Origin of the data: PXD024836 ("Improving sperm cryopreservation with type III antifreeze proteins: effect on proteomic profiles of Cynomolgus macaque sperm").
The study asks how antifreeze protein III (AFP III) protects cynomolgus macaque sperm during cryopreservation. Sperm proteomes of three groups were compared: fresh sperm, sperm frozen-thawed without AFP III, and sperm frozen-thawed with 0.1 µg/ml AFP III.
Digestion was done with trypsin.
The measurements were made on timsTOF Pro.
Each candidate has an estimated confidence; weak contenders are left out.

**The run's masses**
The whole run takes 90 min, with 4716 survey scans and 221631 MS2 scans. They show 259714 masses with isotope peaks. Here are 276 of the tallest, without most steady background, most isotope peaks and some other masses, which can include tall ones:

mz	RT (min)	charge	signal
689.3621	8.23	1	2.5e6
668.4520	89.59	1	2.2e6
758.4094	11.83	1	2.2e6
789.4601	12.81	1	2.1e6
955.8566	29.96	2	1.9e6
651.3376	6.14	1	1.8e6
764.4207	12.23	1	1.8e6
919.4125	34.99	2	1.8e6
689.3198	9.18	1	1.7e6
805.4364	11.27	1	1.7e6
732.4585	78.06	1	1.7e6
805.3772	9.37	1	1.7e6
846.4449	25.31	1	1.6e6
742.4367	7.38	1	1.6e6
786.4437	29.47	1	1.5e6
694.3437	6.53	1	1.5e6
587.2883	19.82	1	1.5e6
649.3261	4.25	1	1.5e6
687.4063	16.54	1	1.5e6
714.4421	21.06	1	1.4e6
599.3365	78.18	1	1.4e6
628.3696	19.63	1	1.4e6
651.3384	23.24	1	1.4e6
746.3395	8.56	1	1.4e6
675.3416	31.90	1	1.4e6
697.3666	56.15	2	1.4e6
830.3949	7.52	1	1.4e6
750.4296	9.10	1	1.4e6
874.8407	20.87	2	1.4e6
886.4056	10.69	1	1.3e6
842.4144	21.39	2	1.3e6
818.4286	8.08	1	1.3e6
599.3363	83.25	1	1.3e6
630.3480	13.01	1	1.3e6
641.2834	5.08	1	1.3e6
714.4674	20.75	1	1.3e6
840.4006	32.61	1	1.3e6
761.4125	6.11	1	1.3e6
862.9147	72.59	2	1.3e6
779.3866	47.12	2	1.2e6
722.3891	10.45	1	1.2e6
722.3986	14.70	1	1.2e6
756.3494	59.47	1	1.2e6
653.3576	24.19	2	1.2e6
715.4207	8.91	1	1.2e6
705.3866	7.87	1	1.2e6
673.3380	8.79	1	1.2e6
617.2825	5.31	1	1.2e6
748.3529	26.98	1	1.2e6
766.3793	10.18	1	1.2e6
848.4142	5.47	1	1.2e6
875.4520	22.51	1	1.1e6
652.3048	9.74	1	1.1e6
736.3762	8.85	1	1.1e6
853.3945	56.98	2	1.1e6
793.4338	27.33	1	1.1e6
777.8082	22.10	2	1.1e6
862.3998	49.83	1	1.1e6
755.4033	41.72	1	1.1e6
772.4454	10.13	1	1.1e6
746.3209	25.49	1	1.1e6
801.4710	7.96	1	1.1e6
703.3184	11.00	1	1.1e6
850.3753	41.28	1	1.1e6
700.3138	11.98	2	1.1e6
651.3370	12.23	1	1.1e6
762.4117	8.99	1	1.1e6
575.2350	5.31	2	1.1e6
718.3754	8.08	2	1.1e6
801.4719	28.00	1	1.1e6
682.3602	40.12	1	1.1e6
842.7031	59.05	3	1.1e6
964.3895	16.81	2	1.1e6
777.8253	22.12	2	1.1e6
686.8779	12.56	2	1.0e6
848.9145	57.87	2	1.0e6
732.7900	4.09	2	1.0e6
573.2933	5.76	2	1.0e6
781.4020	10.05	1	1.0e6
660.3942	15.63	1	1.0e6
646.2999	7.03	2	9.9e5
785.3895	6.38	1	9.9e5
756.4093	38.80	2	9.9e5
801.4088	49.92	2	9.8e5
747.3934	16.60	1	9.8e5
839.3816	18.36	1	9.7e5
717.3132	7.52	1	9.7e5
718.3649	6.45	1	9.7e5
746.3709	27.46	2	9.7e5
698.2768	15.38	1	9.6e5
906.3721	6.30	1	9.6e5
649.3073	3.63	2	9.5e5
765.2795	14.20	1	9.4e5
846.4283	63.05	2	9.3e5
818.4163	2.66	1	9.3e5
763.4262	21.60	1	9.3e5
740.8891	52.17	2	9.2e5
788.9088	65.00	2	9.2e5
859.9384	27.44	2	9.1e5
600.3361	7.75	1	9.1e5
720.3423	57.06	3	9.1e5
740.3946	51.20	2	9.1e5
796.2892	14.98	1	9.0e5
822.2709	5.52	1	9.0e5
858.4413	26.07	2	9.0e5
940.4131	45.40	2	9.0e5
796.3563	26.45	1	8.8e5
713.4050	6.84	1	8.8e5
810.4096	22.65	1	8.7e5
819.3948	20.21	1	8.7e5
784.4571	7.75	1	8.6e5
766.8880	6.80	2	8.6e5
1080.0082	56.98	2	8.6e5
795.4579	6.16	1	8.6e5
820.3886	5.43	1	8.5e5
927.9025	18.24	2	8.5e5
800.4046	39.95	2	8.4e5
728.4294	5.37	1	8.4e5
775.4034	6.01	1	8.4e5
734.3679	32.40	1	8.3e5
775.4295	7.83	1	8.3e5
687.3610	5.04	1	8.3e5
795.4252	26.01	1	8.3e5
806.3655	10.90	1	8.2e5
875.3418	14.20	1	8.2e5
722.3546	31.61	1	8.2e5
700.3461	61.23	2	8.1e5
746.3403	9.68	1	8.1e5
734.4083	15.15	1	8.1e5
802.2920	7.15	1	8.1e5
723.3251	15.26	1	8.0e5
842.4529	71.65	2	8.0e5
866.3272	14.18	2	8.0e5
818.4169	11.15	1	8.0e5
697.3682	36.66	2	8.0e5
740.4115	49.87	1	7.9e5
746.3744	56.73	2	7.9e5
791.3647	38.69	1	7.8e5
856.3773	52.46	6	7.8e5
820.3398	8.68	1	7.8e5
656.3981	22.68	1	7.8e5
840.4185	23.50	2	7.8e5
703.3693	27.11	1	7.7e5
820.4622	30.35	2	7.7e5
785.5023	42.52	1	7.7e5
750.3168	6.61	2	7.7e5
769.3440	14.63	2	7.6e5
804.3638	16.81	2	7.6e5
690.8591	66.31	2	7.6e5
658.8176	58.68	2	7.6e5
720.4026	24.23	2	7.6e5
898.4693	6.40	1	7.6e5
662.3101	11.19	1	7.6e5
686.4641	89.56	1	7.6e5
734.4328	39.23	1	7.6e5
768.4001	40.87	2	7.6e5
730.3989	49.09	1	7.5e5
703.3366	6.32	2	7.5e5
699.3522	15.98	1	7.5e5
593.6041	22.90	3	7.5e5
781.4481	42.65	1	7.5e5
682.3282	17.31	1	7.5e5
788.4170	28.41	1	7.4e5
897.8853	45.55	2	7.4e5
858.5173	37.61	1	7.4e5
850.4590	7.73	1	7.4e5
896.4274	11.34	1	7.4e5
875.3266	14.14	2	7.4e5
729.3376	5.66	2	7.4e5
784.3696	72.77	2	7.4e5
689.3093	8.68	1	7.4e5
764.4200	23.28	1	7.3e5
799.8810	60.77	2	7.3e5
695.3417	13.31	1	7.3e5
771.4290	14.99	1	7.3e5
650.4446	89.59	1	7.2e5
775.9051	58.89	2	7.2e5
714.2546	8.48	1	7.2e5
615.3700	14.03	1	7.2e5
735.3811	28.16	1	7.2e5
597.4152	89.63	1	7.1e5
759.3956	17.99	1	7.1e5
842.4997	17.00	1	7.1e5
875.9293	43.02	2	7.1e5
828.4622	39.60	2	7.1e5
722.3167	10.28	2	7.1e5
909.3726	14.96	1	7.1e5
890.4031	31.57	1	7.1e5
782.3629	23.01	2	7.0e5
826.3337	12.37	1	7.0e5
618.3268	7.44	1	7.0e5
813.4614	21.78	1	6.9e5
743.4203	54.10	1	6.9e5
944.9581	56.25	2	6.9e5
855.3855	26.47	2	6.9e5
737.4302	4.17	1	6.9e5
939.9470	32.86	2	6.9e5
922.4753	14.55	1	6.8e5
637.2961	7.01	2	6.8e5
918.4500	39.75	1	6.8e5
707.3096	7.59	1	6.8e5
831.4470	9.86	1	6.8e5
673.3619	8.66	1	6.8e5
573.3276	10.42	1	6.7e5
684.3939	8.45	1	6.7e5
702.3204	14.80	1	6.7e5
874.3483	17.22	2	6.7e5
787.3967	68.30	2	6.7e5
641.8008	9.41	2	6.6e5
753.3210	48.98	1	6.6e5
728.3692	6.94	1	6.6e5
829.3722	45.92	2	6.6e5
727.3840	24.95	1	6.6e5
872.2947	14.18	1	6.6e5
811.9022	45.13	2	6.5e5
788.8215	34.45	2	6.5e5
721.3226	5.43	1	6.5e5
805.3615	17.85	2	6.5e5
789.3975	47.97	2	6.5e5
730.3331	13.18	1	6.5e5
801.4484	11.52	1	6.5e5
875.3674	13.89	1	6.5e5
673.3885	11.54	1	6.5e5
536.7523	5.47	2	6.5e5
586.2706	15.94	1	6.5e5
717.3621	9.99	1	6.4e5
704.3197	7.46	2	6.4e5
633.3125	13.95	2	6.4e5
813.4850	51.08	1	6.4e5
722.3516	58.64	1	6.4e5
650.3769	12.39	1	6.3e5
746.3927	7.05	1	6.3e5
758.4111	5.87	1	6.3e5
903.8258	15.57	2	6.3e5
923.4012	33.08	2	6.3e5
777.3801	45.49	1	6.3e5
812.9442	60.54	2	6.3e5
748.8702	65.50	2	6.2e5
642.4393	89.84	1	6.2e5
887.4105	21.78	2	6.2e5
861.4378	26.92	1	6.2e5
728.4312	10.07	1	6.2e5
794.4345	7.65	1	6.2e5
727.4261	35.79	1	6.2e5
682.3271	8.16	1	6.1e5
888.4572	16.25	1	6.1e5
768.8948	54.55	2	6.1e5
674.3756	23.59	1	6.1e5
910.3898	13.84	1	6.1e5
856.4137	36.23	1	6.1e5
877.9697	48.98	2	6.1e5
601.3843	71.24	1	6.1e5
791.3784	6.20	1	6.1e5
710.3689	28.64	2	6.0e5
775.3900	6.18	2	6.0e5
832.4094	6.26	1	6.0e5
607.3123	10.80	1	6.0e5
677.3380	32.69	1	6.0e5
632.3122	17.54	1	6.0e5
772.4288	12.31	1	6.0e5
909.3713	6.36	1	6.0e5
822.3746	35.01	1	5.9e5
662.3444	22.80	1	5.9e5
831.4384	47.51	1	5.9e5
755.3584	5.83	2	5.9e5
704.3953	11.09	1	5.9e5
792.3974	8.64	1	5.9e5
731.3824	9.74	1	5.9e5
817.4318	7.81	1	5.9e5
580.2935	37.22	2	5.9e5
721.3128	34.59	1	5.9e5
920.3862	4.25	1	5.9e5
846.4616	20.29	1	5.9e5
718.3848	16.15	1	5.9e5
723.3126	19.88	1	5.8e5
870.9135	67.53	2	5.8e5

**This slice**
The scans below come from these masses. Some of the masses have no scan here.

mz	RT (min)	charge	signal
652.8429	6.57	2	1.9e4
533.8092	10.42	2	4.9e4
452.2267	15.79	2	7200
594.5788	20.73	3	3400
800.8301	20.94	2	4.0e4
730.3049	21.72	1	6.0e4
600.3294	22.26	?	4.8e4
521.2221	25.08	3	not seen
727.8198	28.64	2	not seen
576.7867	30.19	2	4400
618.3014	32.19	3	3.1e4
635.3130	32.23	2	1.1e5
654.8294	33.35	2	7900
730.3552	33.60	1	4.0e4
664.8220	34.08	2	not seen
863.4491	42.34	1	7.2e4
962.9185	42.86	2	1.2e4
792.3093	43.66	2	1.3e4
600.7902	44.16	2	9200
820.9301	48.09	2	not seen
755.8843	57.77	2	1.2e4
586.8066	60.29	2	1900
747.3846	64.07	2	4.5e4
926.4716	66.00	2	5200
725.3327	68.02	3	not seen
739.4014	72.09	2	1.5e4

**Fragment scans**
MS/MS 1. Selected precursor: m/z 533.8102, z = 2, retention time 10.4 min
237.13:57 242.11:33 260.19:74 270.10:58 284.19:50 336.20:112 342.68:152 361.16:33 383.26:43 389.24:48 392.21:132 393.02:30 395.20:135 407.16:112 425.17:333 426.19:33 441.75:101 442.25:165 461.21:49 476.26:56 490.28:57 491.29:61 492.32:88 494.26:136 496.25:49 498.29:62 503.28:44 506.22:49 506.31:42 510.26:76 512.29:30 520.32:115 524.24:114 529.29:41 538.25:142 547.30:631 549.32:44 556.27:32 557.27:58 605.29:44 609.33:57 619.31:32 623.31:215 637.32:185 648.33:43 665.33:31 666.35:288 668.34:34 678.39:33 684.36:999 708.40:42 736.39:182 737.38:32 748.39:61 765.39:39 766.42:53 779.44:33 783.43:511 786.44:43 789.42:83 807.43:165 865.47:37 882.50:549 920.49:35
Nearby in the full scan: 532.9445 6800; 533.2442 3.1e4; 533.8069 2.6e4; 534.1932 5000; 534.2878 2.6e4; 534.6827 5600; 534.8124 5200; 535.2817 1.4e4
Rank 1: AIVVHGTELK, 0.99
Annotated peaks: int(VH) = 237.13, y2+ = 260.19, b3+ = 284.19, y6++ = 342.68, b4+ = 383.26, y3+ = 389.24, y7++ = 392.21, int(HGTE) = 425.17, y8++ = 441.75, y4+ = 490.28, a5+ = 492.32, y9++ = 498.29, b5+ = 520.32, y5-H2O+ = 529.29, y5+ = 547.30, y6-H2O+ = 666.35, b7+ = 678.39, y6+ = 684.36, y7+ = 783.43, b8-H2O+ = 789.42, b8+ = 807.43, y8-NH3+ = 865.47, y8+ = 882.50

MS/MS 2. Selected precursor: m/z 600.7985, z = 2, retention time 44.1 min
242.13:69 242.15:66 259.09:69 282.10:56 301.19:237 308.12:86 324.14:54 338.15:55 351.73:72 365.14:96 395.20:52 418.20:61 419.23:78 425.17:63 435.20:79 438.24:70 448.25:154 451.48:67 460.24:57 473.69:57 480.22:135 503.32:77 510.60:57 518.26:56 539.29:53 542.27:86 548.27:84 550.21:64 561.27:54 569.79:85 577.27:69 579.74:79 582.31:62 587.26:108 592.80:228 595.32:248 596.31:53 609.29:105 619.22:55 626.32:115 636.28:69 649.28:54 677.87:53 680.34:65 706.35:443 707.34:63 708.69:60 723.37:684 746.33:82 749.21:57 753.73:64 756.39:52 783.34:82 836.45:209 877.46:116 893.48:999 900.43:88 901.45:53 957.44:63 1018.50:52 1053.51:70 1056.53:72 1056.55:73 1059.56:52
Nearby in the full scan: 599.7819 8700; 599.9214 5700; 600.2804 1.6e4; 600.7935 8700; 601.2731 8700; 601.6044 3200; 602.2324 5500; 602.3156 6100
Rank 1: SGYGIQFFGPK, 0.99
Annotated peaks: int(IQ) = 242.15, y3+ = 301.19, b3+ = 308.12, b4+ = 365.14, y4+ = 448.25, int(QFFG) = 480.22, y5+ = 595.32, y6-NH3+ = 706.35, y6+ = 723.37, y7+ = 836.45, y8+ = 893.48, b8+ = 900.43, b9+ = 957.44, y9+ = 1056.55

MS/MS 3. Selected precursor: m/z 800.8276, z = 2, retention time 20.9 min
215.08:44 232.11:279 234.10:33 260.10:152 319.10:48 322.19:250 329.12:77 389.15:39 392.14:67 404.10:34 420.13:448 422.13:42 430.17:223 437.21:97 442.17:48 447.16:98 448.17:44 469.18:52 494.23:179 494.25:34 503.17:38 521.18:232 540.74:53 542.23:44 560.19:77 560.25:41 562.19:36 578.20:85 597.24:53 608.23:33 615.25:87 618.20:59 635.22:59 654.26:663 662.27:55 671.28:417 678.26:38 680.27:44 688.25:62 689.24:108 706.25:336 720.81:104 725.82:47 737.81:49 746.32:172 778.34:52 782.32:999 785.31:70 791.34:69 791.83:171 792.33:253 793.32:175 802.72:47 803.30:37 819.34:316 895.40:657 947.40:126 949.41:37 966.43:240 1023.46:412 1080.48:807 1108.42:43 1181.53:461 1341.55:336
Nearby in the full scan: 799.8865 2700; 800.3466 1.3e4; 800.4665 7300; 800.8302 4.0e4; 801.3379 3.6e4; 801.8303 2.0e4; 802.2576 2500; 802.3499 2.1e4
Rank 1: C[+57.0215]VC[+57.0215]TGGAIQC[+57.0215]GDFR, 0.99
Annotated peaks: a2+ = 232.11, b2+ = 260.10, int(C[+57.0215]TG) = 319.10, y2+ = 322.19, a3+ = 392.14, b3+ = 420.13, y3+ = 437.21, y4+ = 494.23, b4-H2O+ = 503.17, b4+ = 521.18, y10++ = 540.74, b5-H2O+ = 560.19, b5+ = 578.20, b6+ = 635.22, y5+ = 654.26, y12-H2O++ = 662.27, y12++ = 671.28, b7-H2O+ = 688.25, b7+ = 706.25, y13++ = 720.81, y6+ = 782.32, a8+ = 791.34, precursor-H2O++ = 791.83, precursor-H2O++ iso1 = 792.33, b8+ = 819.34, y7+ = 895.40, b9+ = 947.40, y8-NH3+ = 949.41, y8+ = 966.43, y9+ = 1023.46, y10+ = 1080.48, y11+ = 1181.53, y12+ = 1341.55

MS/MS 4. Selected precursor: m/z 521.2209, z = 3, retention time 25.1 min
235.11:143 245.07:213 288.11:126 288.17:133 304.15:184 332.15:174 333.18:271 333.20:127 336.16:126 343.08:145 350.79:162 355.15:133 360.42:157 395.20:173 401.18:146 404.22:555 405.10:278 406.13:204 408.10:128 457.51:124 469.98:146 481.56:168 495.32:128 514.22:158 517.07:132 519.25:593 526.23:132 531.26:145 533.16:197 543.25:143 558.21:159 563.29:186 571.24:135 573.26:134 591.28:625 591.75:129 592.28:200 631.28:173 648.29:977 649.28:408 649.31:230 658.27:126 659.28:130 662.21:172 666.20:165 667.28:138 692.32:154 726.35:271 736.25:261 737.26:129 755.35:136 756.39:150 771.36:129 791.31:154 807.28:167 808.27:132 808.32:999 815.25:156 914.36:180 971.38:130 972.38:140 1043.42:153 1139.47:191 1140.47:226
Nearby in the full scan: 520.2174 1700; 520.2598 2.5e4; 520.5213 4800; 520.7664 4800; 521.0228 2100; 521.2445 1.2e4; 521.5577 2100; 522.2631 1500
Rank 1: DLGHPAYC[+57.0215]EDAWK, 0.99
Annotated peaks: y2+ = 333.18, y3+ = 404.22, int(C[+57.0215]ED) = 405.10, y4+ = 519.25, a6+ = 563.29, b6-H2O+ = 573.26, b6+ = 591.28, y5-NH3+ = 631.28, y5+ = 648.29, y11-H2O++ = 658.27, y11++ = 667.28, int(PAYC[+57.0215]ED) = 736.25, y6-NH3+ = 791.31, y6+ = 808.32, b8+ = 914.36, y7+ = 971.38, y7+ iso1 = 972.38, b9+ = 1043.42, y9+ = 1139.47, y9+ iso1 = 1140.47

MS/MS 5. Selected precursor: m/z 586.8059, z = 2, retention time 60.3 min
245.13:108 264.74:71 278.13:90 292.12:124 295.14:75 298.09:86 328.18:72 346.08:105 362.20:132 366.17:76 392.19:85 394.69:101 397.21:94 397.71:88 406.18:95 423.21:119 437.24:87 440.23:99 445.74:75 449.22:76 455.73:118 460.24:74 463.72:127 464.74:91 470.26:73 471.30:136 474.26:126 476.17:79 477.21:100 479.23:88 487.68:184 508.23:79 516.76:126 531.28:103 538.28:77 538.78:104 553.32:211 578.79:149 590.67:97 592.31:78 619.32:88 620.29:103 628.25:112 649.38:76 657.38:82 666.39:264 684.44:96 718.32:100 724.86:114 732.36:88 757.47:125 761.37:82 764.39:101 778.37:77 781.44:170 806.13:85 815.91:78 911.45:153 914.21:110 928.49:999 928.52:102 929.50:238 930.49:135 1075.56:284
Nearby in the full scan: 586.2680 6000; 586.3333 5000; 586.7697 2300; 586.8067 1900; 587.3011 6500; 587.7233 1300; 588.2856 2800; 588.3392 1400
Rank 1: PFFDLLQHR, 0.99
Annotated peaks: b2+ = 245.13, y2-NH3+ = 295.14, b3+ = 392.19, y3-NH3+ = 423.21, y3+ = 440.23, y7++ = 464.74, int(DLLQ) = 470.26, y8++ = 538.28, y8++ iso1 = 538.78, y4+ = 553.32, y5-NH3+ = 649.38, y5+ = 666.39, y6-NH3+ = 764.39, y6+ = 781.44, y7+ = 928.49, y8+ = 1075.56

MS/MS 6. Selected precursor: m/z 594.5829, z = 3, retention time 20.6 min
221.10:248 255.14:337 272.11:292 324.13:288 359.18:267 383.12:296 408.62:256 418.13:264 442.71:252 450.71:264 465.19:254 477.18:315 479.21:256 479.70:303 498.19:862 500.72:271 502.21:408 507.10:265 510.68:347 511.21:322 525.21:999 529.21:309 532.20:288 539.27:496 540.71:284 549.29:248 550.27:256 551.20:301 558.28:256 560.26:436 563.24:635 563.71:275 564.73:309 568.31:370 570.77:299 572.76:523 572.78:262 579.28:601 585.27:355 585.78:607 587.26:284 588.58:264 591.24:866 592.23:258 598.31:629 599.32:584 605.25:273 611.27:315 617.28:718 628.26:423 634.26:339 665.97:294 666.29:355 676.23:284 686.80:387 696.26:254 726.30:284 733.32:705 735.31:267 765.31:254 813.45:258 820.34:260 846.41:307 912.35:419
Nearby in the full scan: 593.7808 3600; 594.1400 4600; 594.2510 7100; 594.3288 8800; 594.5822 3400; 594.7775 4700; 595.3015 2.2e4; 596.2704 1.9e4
Rank 1: GSEHSLDGEHFAMEVH, 0.80
Annotated peaks: y2+ = 255.14, b5+ = 498.19, b10++ = 525.21, precursor-H2O+++ = 588.58, b6+ = 611.27, b12++ = 634.26, b7+ = 726.30, y6+ = 733.32, b8-H2O+ = 765.31, b9+ = 912.35

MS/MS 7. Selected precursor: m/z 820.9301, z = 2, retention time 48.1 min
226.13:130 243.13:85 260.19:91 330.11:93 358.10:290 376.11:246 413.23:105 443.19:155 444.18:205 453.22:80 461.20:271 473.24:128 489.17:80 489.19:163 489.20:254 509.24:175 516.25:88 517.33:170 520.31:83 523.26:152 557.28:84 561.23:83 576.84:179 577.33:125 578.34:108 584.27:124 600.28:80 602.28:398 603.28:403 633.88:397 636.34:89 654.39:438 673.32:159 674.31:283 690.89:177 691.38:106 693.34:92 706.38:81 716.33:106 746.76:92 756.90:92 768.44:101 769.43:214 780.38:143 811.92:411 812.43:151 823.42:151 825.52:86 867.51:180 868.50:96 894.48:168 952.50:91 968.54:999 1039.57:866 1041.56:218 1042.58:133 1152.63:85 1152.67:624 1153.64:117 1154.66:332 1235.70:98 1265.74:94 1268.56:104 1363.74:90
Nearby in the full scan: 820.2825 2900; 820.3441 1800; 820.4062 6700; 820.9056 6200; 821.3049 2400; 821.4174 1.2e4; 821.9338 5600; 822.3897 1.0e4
Rank 1: EMDILATVNHGSIIK, 0.99
Annotated peaks: y2+ = 260.19, b3-H2O+ = 358.10, b3+ = 376.11, a4+ = 461.20, int(MDIL) = 473.24, b4+ = 489.20, y5+ = 517.33, y10++ = 520.31, y11++ = 576.84, b5-H2O+ = 584.27, b5+ = 602.28, y6+ = 654.39, b6+ = 673.32, y13++ = 690.89, y7+ = 768.44, precursor-H2O++ = 811.92, precursor-NH3++ = 812.43, y8+ = 867.51, y9+ = 968.54, y10+ = 1039.57, y11+ = 1152.67, y12+ = 1265.74, b12+ = 1268.56, y13-NH3+ = 1363.74

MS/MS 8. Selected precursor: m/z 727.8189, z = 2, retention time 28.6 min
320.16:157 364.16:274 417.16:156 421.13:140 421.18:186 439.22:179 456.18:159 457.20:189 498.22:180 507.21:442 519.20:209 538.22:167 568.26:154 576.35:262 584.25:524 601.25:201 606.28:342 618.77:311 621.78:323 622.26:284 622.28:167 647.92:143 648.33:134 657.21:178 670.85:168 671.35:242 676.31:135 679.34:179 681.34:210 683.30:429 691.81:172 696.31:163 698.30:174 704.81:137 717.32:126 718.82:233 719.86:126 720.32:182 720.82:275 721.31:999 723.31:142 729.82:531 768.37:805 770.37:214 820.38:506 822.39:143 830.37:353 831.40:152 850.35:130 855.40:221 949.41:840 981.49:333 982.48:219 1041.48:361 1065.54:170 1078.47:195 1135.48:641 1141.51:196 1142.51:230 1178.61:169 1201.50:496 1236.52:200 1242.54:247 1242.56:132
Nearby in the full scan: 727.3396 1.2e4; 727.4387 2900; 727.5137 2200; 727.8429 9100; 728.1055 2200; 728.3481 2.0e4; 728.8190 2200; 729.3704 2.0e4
Rank 1: AFTGEEVDVNDMK, 0.99
Annotated peaks: b3+ = 320.16, int(TGEE) = 417.16, y4+ = 507.21, y5+ = 606.28, y11++ = 618.77, y12-H2O++ = 683.30, precursor-H2O++ = 718.82, y6+ = 721.31, y7+ = 820.38, y8+ = 949.41, y9+ = 1078.47, y10+ = 1135.48, y11+ = 1236.52

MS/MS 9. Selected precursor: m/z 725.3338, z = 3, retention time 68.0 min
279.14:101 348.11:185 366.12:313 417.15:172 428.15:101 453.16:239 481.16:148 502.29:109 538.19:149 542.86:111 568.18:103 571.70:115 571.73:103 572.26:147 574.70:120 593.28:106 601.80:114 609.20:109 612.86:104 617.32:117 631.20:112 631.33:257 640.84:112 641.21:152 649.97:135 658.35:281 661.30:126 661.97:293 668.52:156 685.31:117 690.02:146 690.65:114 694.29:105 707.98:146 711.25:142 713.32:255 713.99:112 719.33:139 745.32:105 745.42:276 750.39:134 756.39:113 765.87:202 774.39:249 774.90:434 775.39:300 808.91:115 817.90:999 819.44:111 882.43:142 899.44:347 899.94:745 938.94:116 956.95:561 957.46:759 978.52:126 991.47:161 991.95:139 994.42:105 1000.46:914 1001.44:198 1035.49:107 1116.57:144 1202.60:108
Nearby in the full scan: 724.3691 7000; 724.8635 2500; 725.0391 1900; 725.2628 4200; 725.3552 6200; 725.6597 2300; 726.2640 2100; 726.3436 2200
Rank 1: SSSDYSTMLSHSFLEDVIR, 0.99
Annotated peaks: int(SDY-H2O) = 348.11, int(SDY) = 366.12, int(SSDY) = 453.16, y4+ = 502.29, y10++ = 601.80, b6-H2O+ = 609.20, y5+ = 631.33, y11++ = 658.35, precursor-H2O+++ = 719.33, y13-NH3++ = 765.87, y13++ = 774.39, y14-H2O++ = 808.91, y14++ = 817.90, y15++ = 899.44, y15++ iso1 = 899.94, y16++ = 956.95, y16++ iso1 = 957.46, y8+ = 978.52, y17-H2O++ = 991.47, y17-NH3++ = 991.95, b18++ = 1000.46, y18-NH3++ = 1035.49, y10+ = 1202.60

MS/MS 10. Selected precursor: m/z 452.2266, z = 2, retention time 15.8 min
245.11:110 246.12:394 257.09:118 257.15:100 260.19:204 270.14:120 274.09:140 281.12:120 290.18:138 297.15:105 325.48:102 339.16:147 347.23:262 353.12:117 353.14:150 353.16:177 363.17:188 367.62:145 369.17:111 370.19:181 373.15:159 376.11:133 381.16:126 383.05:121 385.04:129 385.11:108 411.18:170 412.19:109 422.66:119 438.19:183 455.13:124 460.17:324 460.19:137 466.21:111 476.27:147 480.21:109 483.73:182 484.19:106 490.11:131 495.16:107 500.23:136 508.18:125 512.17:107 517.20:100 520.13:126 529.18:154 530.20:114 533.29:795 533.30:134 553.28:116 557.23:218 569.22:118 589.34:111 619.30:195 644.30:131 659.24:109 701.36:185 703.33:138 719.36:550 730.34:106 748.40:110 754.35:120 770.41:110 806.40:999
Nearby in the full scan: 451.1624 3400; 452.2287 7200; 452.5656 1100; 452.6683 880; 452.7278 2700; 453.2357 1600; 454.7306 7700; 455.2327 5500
Rank 1: PSWGESLK, 0.99
Annotated peaks: y2+ = 260.19, y3+ = 347.23, b3-H2O+ = 353.16, int(WGE) = 373.15, y4+ = 476.27, y5+ = 533.29, b5+ = 557.23, y6-H2O+ = 701.36, y6+ = 719.36, y7+ = 806.40

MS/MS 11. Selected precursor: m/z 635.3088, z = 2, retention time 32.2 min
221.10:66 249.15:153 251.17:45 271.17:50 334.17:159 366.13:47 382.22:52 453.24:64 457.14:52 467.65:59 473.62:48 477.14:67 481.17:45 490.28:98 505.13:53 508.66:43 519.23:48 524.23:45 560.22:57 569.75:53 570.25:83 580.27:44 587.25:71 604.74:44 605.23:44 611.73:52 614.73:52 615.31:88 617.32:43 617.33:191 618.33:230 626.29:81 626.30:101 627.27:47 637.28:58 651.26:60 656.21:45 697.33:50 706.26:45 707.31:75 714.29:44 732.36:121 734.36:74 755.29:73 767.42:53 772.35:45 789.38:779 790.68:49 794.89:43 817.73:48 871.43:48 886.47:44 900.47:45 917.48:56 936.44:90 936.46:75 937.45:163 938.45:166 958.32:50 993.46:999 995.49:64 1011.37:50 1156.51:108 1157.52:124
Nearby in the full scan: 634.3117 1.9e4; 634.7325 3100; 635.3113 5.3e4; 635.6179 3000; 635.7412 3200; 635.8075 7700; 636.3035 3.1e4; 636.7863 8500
Rank 1: IYGFGDQSNLR, 0.99
Annotated peaks: a2+ = 249.15, y2-NH3+ = 271.17, b3+ = 334.17, y10-H2O++ = 569.75, y10-NH3++ = 570.25, y5+ = 617.33, precursor-H2O++ = 626.30, y6+ = 732.36, y7-NH3+ = 772.35, y7+ = 789.38, y8+ = 936.46, y9+ = 993.46, y10+ = 1156.51, y10+ iso1 = 1157.52

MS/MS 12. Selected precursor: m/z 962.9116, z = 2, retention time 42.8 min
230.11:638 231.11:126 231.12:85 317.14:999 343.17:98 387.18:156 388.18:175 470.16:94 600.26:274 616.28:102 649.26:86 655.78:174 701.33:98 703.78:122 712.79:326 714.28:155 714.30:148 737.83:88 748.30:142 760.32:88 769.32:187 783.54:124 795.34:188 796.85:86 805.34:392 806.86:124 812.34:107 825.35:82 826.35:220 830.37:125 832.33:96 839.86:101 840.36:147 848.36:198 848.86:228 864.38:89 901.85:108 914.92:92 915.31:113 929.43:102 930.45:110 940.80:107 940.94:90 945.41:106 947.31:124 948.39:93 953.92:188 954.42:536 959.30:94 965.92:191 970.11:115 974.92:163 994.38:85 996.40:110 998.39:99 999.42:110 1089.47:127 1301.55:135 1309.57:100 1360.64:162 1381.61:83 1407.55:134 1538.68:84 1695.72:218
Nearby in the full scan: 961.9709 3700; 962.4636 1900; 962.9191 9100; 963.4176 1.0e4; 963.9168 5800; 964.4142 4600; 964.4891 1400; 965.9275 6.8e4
Rank 1: EGLHYTEVC[+57.0215]GYDIASPN, 0.99
Annotated peaks: y2+ = 230.11, y3+ = 317.14, y4+ = 388.18, b5+ = 600.26, y6+ = 616.28, b6+ = 701.33, b12-H2O++ = 703.78, b12++ = 712.79, b13-H2O++ = 760.32, b13++ = 769.32, b7-H2O+ = 812.34, b7+ = 830.37, b15++ = 848.36, b15++ iso1 = 848.86, b8+ = 929.43, precursor-H2O++ = 953.92, precursor-NH3++ = 954.42, y9+ = 996.40, b9+ = 1089.47, b11+ = 1309.57, b15+ = 1695.72

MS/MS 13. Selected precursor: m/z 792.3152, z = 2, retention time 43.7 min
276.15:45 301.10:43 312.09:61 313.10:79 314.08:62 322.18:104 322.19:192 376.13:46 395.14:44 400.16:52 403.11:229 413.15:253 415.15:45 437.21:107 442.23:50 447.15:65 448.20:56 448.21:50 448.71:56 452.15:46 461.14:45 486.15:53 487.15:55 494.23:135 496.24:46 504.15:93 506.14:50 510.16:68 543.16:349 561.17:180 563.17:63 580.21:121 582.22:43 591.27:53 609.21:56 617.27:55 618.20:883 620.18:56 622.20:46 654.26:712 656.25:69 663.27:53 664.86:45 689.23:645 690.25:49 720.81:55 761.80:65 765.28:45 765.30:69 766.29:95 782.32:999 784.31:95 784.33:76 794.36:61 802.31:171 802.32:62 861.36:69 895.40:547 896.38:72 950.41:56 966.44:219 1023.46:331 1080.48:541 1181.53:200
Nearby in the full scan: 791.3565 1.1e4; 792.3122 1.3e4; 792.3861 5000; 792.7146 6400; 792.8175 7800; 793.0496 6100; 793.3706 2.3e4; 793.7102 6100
Against scan 3, this peptide measures about 17.02 Da lighter. Recurring here: scan 3's y5+, y6+, y7+, y8+, y9+, y10+, y11+ and y13++. Shifted by that mass: that scan's b3+ to 403.11, b4+ to 504.15, b5+ to 561.17, b6+ to 618.20, b7+ to 689.23.
Rank 1: C[+39.9949]VC[+57.0215]TGGAIQC[+57.0215]GDFR, 0.90
Annotated peaks: y2+ = 322.19, int(C[+57.0215]TGG) = 376.13, b3+ = 403.11, y3+ = 437.21, y7++ = 448.21, int(QC[+57.0215]GD) = 461.14, b4-H2O+ = 486.15, y4+ = 494.23, b4+ = 504.15, b5-H2O+ = 543.16, b5+ = 561.17, y11++ = 591.27, b6+ = 618.20, y5+ = 654.26, b7+ = 689.23, y13++ = 720.81, y6-NH3+ = 765.30, y6+ = 782.32, b8-H2O+ = 784.31, b8+ = 802.32, y7+ = 895.40, y8+ = 966.44, y9+ = 1023.46, y10+ = 1080.48, y11+ = 1181.53

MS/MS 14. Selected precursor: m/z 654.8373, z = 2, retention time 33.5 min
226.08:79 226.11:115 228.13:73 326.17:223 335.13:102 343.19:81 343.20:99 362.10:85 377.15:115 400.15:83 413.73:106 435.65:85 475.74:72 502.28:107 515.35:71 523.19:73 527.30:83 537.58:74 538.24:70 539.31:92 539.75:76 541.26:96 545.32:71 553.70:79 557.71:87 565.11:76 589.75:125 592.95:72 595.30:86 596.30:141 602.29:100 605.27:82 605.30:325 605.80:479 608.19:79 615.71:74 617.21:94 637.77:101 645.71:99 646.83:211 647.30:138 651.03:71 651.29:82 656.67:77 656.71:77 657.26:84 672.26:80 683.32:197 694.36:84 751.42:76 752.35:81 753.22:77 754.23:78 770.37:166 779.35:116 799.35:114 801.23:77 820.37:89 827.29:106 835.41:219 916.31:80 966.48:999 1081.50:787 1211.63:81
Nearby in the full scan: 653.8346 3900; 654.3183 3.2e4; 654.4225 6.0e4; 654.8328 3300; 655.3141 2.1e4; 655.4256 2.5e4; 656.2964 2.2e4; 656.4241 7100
Rank 1: VKDPVEDELHK, 0.60
Annotated peaks: b3-NH3+ = 326.17, b3+ = 343.20, b5+ = 539.31, y9++ = 541.26, y10-H2O++ = 596.30, y10++ = 605.30, y10++ iso1 = 605.80, int(PVEDEL) = 683.32, y6-H2O+ = 752.35, y6+ = 770.37, y8+ = 966.48, y9+ = 1081.50

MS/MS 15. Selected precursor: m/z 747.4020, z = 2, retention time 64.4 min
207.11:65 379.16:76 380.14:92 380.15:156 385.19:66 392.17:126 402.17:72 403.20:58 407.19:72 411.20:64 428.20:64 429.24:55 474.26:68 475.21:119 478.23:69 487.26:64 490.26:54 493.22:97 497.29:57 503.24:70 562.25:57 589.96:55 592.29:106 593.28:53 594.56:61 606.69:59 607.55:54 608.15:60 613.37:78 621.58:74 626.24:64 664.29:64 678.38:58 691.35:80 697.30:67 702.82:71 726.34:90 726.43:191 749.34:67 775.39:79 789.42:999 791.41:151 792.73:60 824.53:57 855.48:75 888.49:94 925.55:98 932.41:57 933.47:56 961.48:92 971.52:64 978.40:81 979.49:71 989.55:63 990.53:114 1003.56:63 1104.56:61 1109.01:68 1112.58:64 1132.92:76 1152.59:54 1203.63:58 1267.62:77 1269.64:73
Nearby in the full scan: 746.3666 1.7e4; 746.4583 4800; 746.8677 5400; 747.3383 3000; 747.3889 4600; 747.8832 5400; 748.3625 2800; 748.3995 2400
Rank 1: ILYDTVPVM[+15.9949]WLK, 0.85
Annotated peaks: int(LYDT) = 493.22, y6+ = 789.42, y7+ = 888.49, y8-H2O+ = 971.52, y9+ = 1104.56, y10+ = 1267.62

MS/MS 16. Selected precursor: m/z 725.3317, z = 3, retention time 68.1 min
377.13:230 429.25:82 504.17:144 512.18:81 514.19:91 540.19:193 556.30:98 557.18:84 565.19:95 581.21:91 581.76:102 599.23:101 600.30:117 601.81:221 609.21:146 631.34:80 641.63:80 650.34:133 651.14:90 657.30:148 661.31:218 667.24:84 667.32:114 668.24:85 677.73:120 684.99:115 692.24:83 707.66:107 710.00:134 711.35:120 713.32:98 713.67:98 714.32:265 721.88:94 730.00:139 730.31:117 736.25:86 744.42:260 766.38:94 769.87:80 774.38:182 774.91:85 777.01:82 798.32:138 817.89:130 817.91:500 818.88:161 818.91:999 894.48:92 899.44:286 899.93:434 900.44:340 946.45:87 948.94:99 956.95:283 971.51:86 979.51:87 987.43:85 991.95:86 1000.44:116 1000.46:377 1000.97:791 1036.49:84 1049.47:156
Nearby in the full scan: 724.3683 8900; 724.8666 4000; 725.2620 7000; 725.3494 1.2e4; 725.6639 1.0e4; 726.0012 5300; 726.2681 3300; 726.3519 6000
Same precursor as scan 9 and at about the same time. Shared peaks include that scan's b18++, y5+, y10++, y13++, y14++, y15++ and y16++.
Rank 1: SSSDYSTMLSHSFLEDVIR, 0.99
Annotated peaks: b4+ = 377.13, b5+ = 540.19, y10++ = 601.81, b6-H2O+ = 609.21, y5+ = 631.34, y6+ = 744.42, y13++ = 774.38, y14++ = 817.91, y15++ = 899.44, y16++ = 956.95, y17-NH3++ = 991.95, b18++ = 1000.44, y17++ = 1000.46, y17++ iso1 = 1000.97

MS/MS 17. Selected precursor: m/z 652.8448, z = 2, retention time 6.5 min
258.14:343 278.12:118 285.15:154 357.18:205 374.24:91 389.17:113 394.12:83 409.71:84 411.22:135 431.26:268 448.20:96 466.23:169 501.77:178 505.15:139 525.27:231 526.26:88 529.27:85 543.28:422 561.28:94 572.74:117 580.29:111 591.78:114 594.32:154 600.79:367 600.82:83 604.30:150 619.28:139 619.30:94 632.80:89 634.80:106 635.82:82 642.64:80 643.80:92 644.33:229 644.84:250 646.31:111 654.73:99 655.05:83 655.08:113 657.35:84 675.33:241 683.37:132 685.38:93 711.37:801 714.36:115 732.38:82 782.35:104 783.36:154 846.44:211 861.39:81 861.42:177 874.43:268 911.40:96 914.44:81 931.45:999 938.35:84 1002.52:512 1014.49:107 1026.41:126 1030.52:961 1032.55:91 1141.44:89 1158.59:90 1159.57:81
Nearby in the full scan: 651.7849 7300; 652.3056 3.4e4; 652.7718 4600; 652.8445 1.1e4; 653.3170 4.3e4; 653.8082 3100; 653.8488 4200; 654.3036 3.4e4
Rank 1: RAEVSPAYGVQK, 0.99
Annotated peaks: y2-NH3+ = 258.14, int(GVQ) = 285.15, b3+ = 357.18, y3+ = 374.24, y4+ = 431.26, b9++ = 466.23, b5-H2O+ = 525.27, b5-NH3+ = 526.26, b5+ = 543.28, y5+ = 594.32, precursor-NH3++ = 644.33, a7+ = 683.37, b7+ = 711.37, a8+ = 846.44, b8+ = 874.43, b9+ = 931.45, a10+ = 1002.52, b10+ = 1030.52, b11+ = 1158.59

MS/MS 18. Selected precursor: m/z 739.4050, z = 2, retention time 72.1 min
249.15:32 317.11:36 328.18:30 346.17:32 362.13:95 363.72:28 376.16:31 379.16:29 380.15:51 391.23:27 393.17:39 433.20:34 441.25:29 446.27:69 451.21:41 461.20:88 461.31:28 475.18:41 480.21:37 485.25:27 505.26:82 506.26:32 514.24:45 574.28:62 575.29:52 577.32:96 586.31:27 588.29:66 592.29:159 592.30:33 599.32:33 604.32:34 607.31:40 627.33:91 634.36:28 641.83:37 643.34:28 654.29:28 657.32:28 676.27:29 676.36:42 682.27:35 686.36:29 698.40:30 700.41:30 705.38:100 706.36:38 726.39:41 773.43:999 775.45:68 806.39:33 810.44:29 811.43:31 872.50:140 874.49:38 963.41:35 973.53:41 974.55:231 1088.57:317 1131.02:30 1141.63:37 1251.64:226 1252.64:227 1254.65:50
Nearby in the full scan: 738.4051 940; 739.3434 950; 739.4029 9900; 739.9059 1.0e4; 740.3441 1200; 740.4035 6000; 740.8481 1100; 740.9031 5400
Compared with scan 15, this peptide measures about 15.99 Da lighter. Shifted by that mass: that scan's y6+ to 773.43, y7+ to 872.50, y9+ to 1088.57, y10+ to 1251.64.
Rank 1: ILYDTVPVMWLK, 0.99
Annotated peaks: y3+ = 446.27, b4+ = 505.26, int(PVMW) = 514.24, y4+ = 577.32, b5-H2O+ = 588.29, int(PVMWL) = 627.33, b6+ = 705.38, y6+ = 773.43, y7+ = 872.50, y8+ = 973.53, y9+ = 1088.57, y10+ = 1251.64, y10+ iso1 = 1252.64

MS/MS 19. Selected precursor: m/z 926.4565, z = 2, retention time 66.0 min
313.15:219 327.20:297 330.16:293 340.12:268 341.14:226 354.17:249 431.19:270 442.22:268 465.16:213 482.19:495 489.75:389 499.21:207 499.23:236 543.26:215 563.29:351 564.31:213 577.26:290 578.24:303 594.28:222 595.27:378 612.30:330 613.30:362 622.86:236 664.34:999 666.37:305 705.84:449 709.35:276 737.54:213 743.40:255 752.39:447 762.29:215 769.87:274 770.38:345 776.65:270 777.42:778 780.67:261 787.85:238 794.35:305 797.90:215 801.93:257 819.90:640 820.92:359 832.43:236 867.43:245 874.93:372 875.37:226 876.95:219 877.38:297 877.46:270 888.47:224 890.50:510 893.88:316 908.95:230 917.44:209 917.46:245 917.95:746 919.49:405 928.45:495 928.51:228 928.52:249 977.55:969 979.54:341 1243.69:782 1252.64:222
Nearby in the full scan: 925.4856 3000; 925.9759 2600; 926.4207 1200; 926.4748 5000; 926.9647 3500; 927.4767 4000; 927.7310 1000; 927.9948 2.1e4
Rank 1: NVLDC[+57.0215]C[+57.0215]ISLLTESSLK, 0.99
Annotated peaks: b3+ = 327.20, b4+ = 442.22, y5+ = 563.29, y6+ = 664.34, y12++ = 705.84, b6+ = 762.29, y7+ = 777.42, y14++ = 819.90, b7+ = 875.37, y8+ = 890.50, precursor-H2O++ = 917.46, precursor-NH3++ = 917.95, y9+ = 977.55

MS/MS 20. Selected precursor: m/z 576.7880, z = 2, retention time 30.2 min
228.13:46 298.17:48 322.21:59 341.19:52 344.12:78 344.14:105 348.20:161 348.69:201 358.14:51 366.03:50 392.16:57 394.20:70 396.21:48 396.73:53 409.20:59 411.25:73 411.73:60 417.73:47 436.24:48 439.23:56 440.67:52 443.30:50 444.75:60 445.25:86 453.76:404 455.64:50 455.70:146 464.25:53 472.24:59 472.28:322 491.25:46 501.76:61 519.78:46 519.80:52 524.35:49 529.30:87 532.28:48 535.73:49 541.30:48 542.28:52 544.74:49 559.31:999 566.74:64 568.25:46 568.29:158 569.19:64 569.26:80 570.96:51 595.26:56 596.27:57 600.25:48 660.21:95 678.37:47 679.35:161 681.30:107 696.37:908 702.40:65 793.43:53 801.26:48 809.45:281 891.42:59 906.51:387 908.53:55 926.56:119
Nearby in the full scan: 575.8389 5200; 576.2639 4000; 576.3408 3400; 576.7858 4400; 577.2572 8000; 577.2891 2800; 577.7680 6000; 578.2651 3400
Rank 1: DMPLHSPLSR, 0.99
Annotated peaks: int(SPL) = 298.17, b3+ = 344.12, int(PLH) = 348.20, y6++ = 348.69, y8-H2O++ = 444.75, y8-NH3++ = 445.25, y8++ = 453.76, y4+ = 472.28, int(PLHSP) = 532.28, y5-H2O+ = 541.30, y5-NH3+ = 542.28, y5+ = 559.31, precursor-NH3++ = 568.29, y6-H2O+ = 678.37, y6-NH3+ = 679.35, b6+ = 681.30, y6+ = 696.37, y7+ = 809.45, b8+ = 891.42, y8+ = 906.51

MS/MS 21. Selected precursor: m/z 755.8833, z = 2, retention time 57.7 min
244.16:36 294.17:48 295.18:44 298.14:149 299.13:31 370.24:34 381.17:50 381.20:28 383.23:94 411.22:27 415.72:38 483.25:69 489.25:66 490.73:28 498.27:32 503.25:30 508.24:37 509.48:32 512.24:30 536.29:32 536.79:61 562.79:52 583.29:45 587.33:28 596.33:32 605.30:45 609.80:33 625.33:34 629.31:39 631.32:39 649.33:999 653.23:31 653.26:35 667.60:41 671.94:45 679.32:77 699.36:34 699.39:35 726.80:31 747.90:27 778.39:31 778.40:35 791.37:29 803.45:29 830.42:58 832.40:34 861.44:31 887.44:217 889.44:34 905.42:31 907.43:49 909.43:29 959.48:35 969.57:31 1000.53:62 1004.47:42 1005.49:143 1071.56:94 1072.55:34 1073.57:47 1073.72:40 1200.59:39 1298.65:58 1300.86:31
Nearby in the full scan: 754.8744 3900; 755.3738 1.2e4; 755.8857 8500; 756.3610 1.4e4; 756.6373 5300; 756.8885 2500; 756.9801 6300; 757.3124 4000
Rank 1: GGVPEAIGHWNVFK, 0.90
Annotated peaks: y2+ = 294.17, int(PEA) = 298.14, int(GHW) = 381.17, int(PEAI) = 411.22, y9++ = 536.29, int(PEAIGH) = 605.30, y11++ = 649.33, y6+ = 830.42, y7+ = 887.44, y8+ = 1000.53, b10+ = 1004.47, y9+ = 1071.56, y10+ = 1200.59

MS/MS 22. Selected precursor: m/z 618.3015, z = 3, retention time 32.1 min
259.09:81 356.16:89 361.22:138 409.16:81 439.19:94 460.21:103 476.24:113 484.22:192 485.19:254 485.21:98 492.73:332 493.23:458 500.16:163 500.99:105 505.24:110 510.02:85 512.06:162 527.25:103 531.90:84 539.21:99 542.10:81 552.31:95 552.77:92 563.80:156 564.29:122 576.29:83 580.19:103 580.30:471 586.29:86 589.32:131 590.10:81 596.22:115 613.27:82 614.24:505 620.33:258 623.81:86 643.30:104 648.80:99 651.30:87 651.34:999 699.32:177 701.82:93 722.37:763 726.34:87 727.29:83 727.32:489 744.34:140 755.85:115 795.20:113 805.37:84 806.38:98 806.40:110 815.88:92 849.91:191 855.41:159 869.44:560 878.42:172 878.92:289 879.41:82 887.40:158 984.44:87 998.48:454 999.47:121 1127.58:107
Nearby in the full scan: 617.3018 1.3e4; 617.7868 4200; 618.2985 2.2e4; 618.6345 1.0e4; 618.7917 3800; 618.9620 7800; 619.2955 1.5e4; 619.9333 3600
Rank 1: PGSNEEIKEFAAGYNVK, 0.99
Annotated peaks: int(EE) = 259.09, int(KEFA) = 476.24, b9-NH3++ = 484.22, b5+ = 485.19, b9++ = 492.73, y10++ = 563.80, y5+ = 580.30, b6-H2O+ = 596.22, b6+ = 614.24, y11++ = 620.33, y6+ = 651.34, a7+ = 699.32, y7+ = 722.37, b7+ = 727.32, y14++ = 806.40, y15++ = 849.91, b8+ = 855.41, y8+ = 869.44, y16++ = 878.42, y16++ iso1 = 878.92, b9+ = 984.44, y9+ = 998.48

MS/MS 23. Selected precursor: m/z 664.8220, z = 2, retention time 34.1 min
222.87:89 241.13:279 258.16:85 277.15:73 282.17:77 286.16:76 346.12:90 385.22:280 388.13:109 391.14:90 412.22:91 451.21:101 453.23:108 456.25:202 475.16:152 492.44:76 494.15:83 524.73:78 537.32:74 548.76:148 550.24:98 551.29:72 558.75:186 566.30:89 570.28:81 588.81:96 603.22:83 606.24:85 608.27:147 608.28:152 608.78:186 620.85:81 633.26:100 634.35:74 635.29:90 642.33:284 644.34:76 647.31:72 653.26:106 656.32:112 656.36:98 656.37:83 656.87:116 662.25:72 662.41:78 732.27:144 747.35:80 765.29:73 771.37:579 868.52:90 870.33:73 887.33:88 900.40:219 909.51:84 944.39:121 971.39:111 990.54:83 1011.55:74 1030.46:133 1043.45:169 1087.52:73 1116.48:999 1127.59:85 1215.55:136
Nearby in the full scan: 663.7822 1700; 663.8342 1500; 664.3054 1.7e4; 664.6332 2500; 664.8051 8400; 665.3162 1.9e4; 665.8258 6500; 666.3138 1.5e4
Rank 1: IVSEEEWAHTK, 0.99
Annotated peaks: int(SEE) = 346.12, y3+ = 385.22, int(EEE) = 388.13, y4+ = 456.25, y9++ = 558.75, y10++ = 608.28, y5+ = 642.33, y6+ = 771.37, y9+ = 1116.48, y10+ = 1215.55

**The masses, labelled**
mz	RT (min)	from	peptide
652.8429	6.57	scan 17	RAEVSPAYGVQK
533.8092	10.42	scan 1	AIVVHGTELK
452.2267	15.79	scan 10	PSWGESLK
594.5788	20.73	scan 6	GSEHSLDGEHFAMEVH (uncertain)
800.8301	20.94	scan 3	C[+57.0215]VC[+57.0215]TGGAIQC[+57.0215]GDFR
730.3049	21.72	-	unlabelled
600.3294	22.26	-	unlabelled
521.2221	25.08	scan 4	DLGHPAYC[+57.0215]EDAWK
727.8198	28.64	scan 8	AFTGEEVDVNDMK
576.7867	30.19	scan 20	DMPLHSPLSR
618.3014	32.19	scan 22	PGSNEEIKEFAAGYNVK
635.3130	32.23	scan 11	IYGFGDQSNLR
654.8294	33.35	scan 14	VKDPVEDELHK (uncertain)
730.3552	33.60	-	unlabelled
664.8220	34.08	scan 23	IVSEEEWAHTK
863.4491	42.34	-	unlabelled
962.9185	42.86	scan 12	EGLHYTEVC[+57.0215]GYDIASPN
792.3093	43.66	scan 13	C[+39.9949]VC[+57.0215]TGGAIQC[+57.0215]GDFR
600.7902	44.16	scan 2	SGYGIQFFGPK
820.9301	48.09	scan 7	EMDILATVNHGSIIK
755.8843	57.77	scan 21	GGVPEAIGHWNVFK
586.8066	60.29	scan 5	PFFDLLQHR
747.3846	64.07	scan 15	ILYDTVPVM[+15.9949]WLK
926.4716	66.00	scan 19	NVLDC[+57.0215]C[+57.0215]ISLLTESSLK
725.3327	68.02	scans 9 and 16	SSSDYSTMLSHSFLEDVIR
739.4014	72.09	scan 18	ILYDTVPVMWLK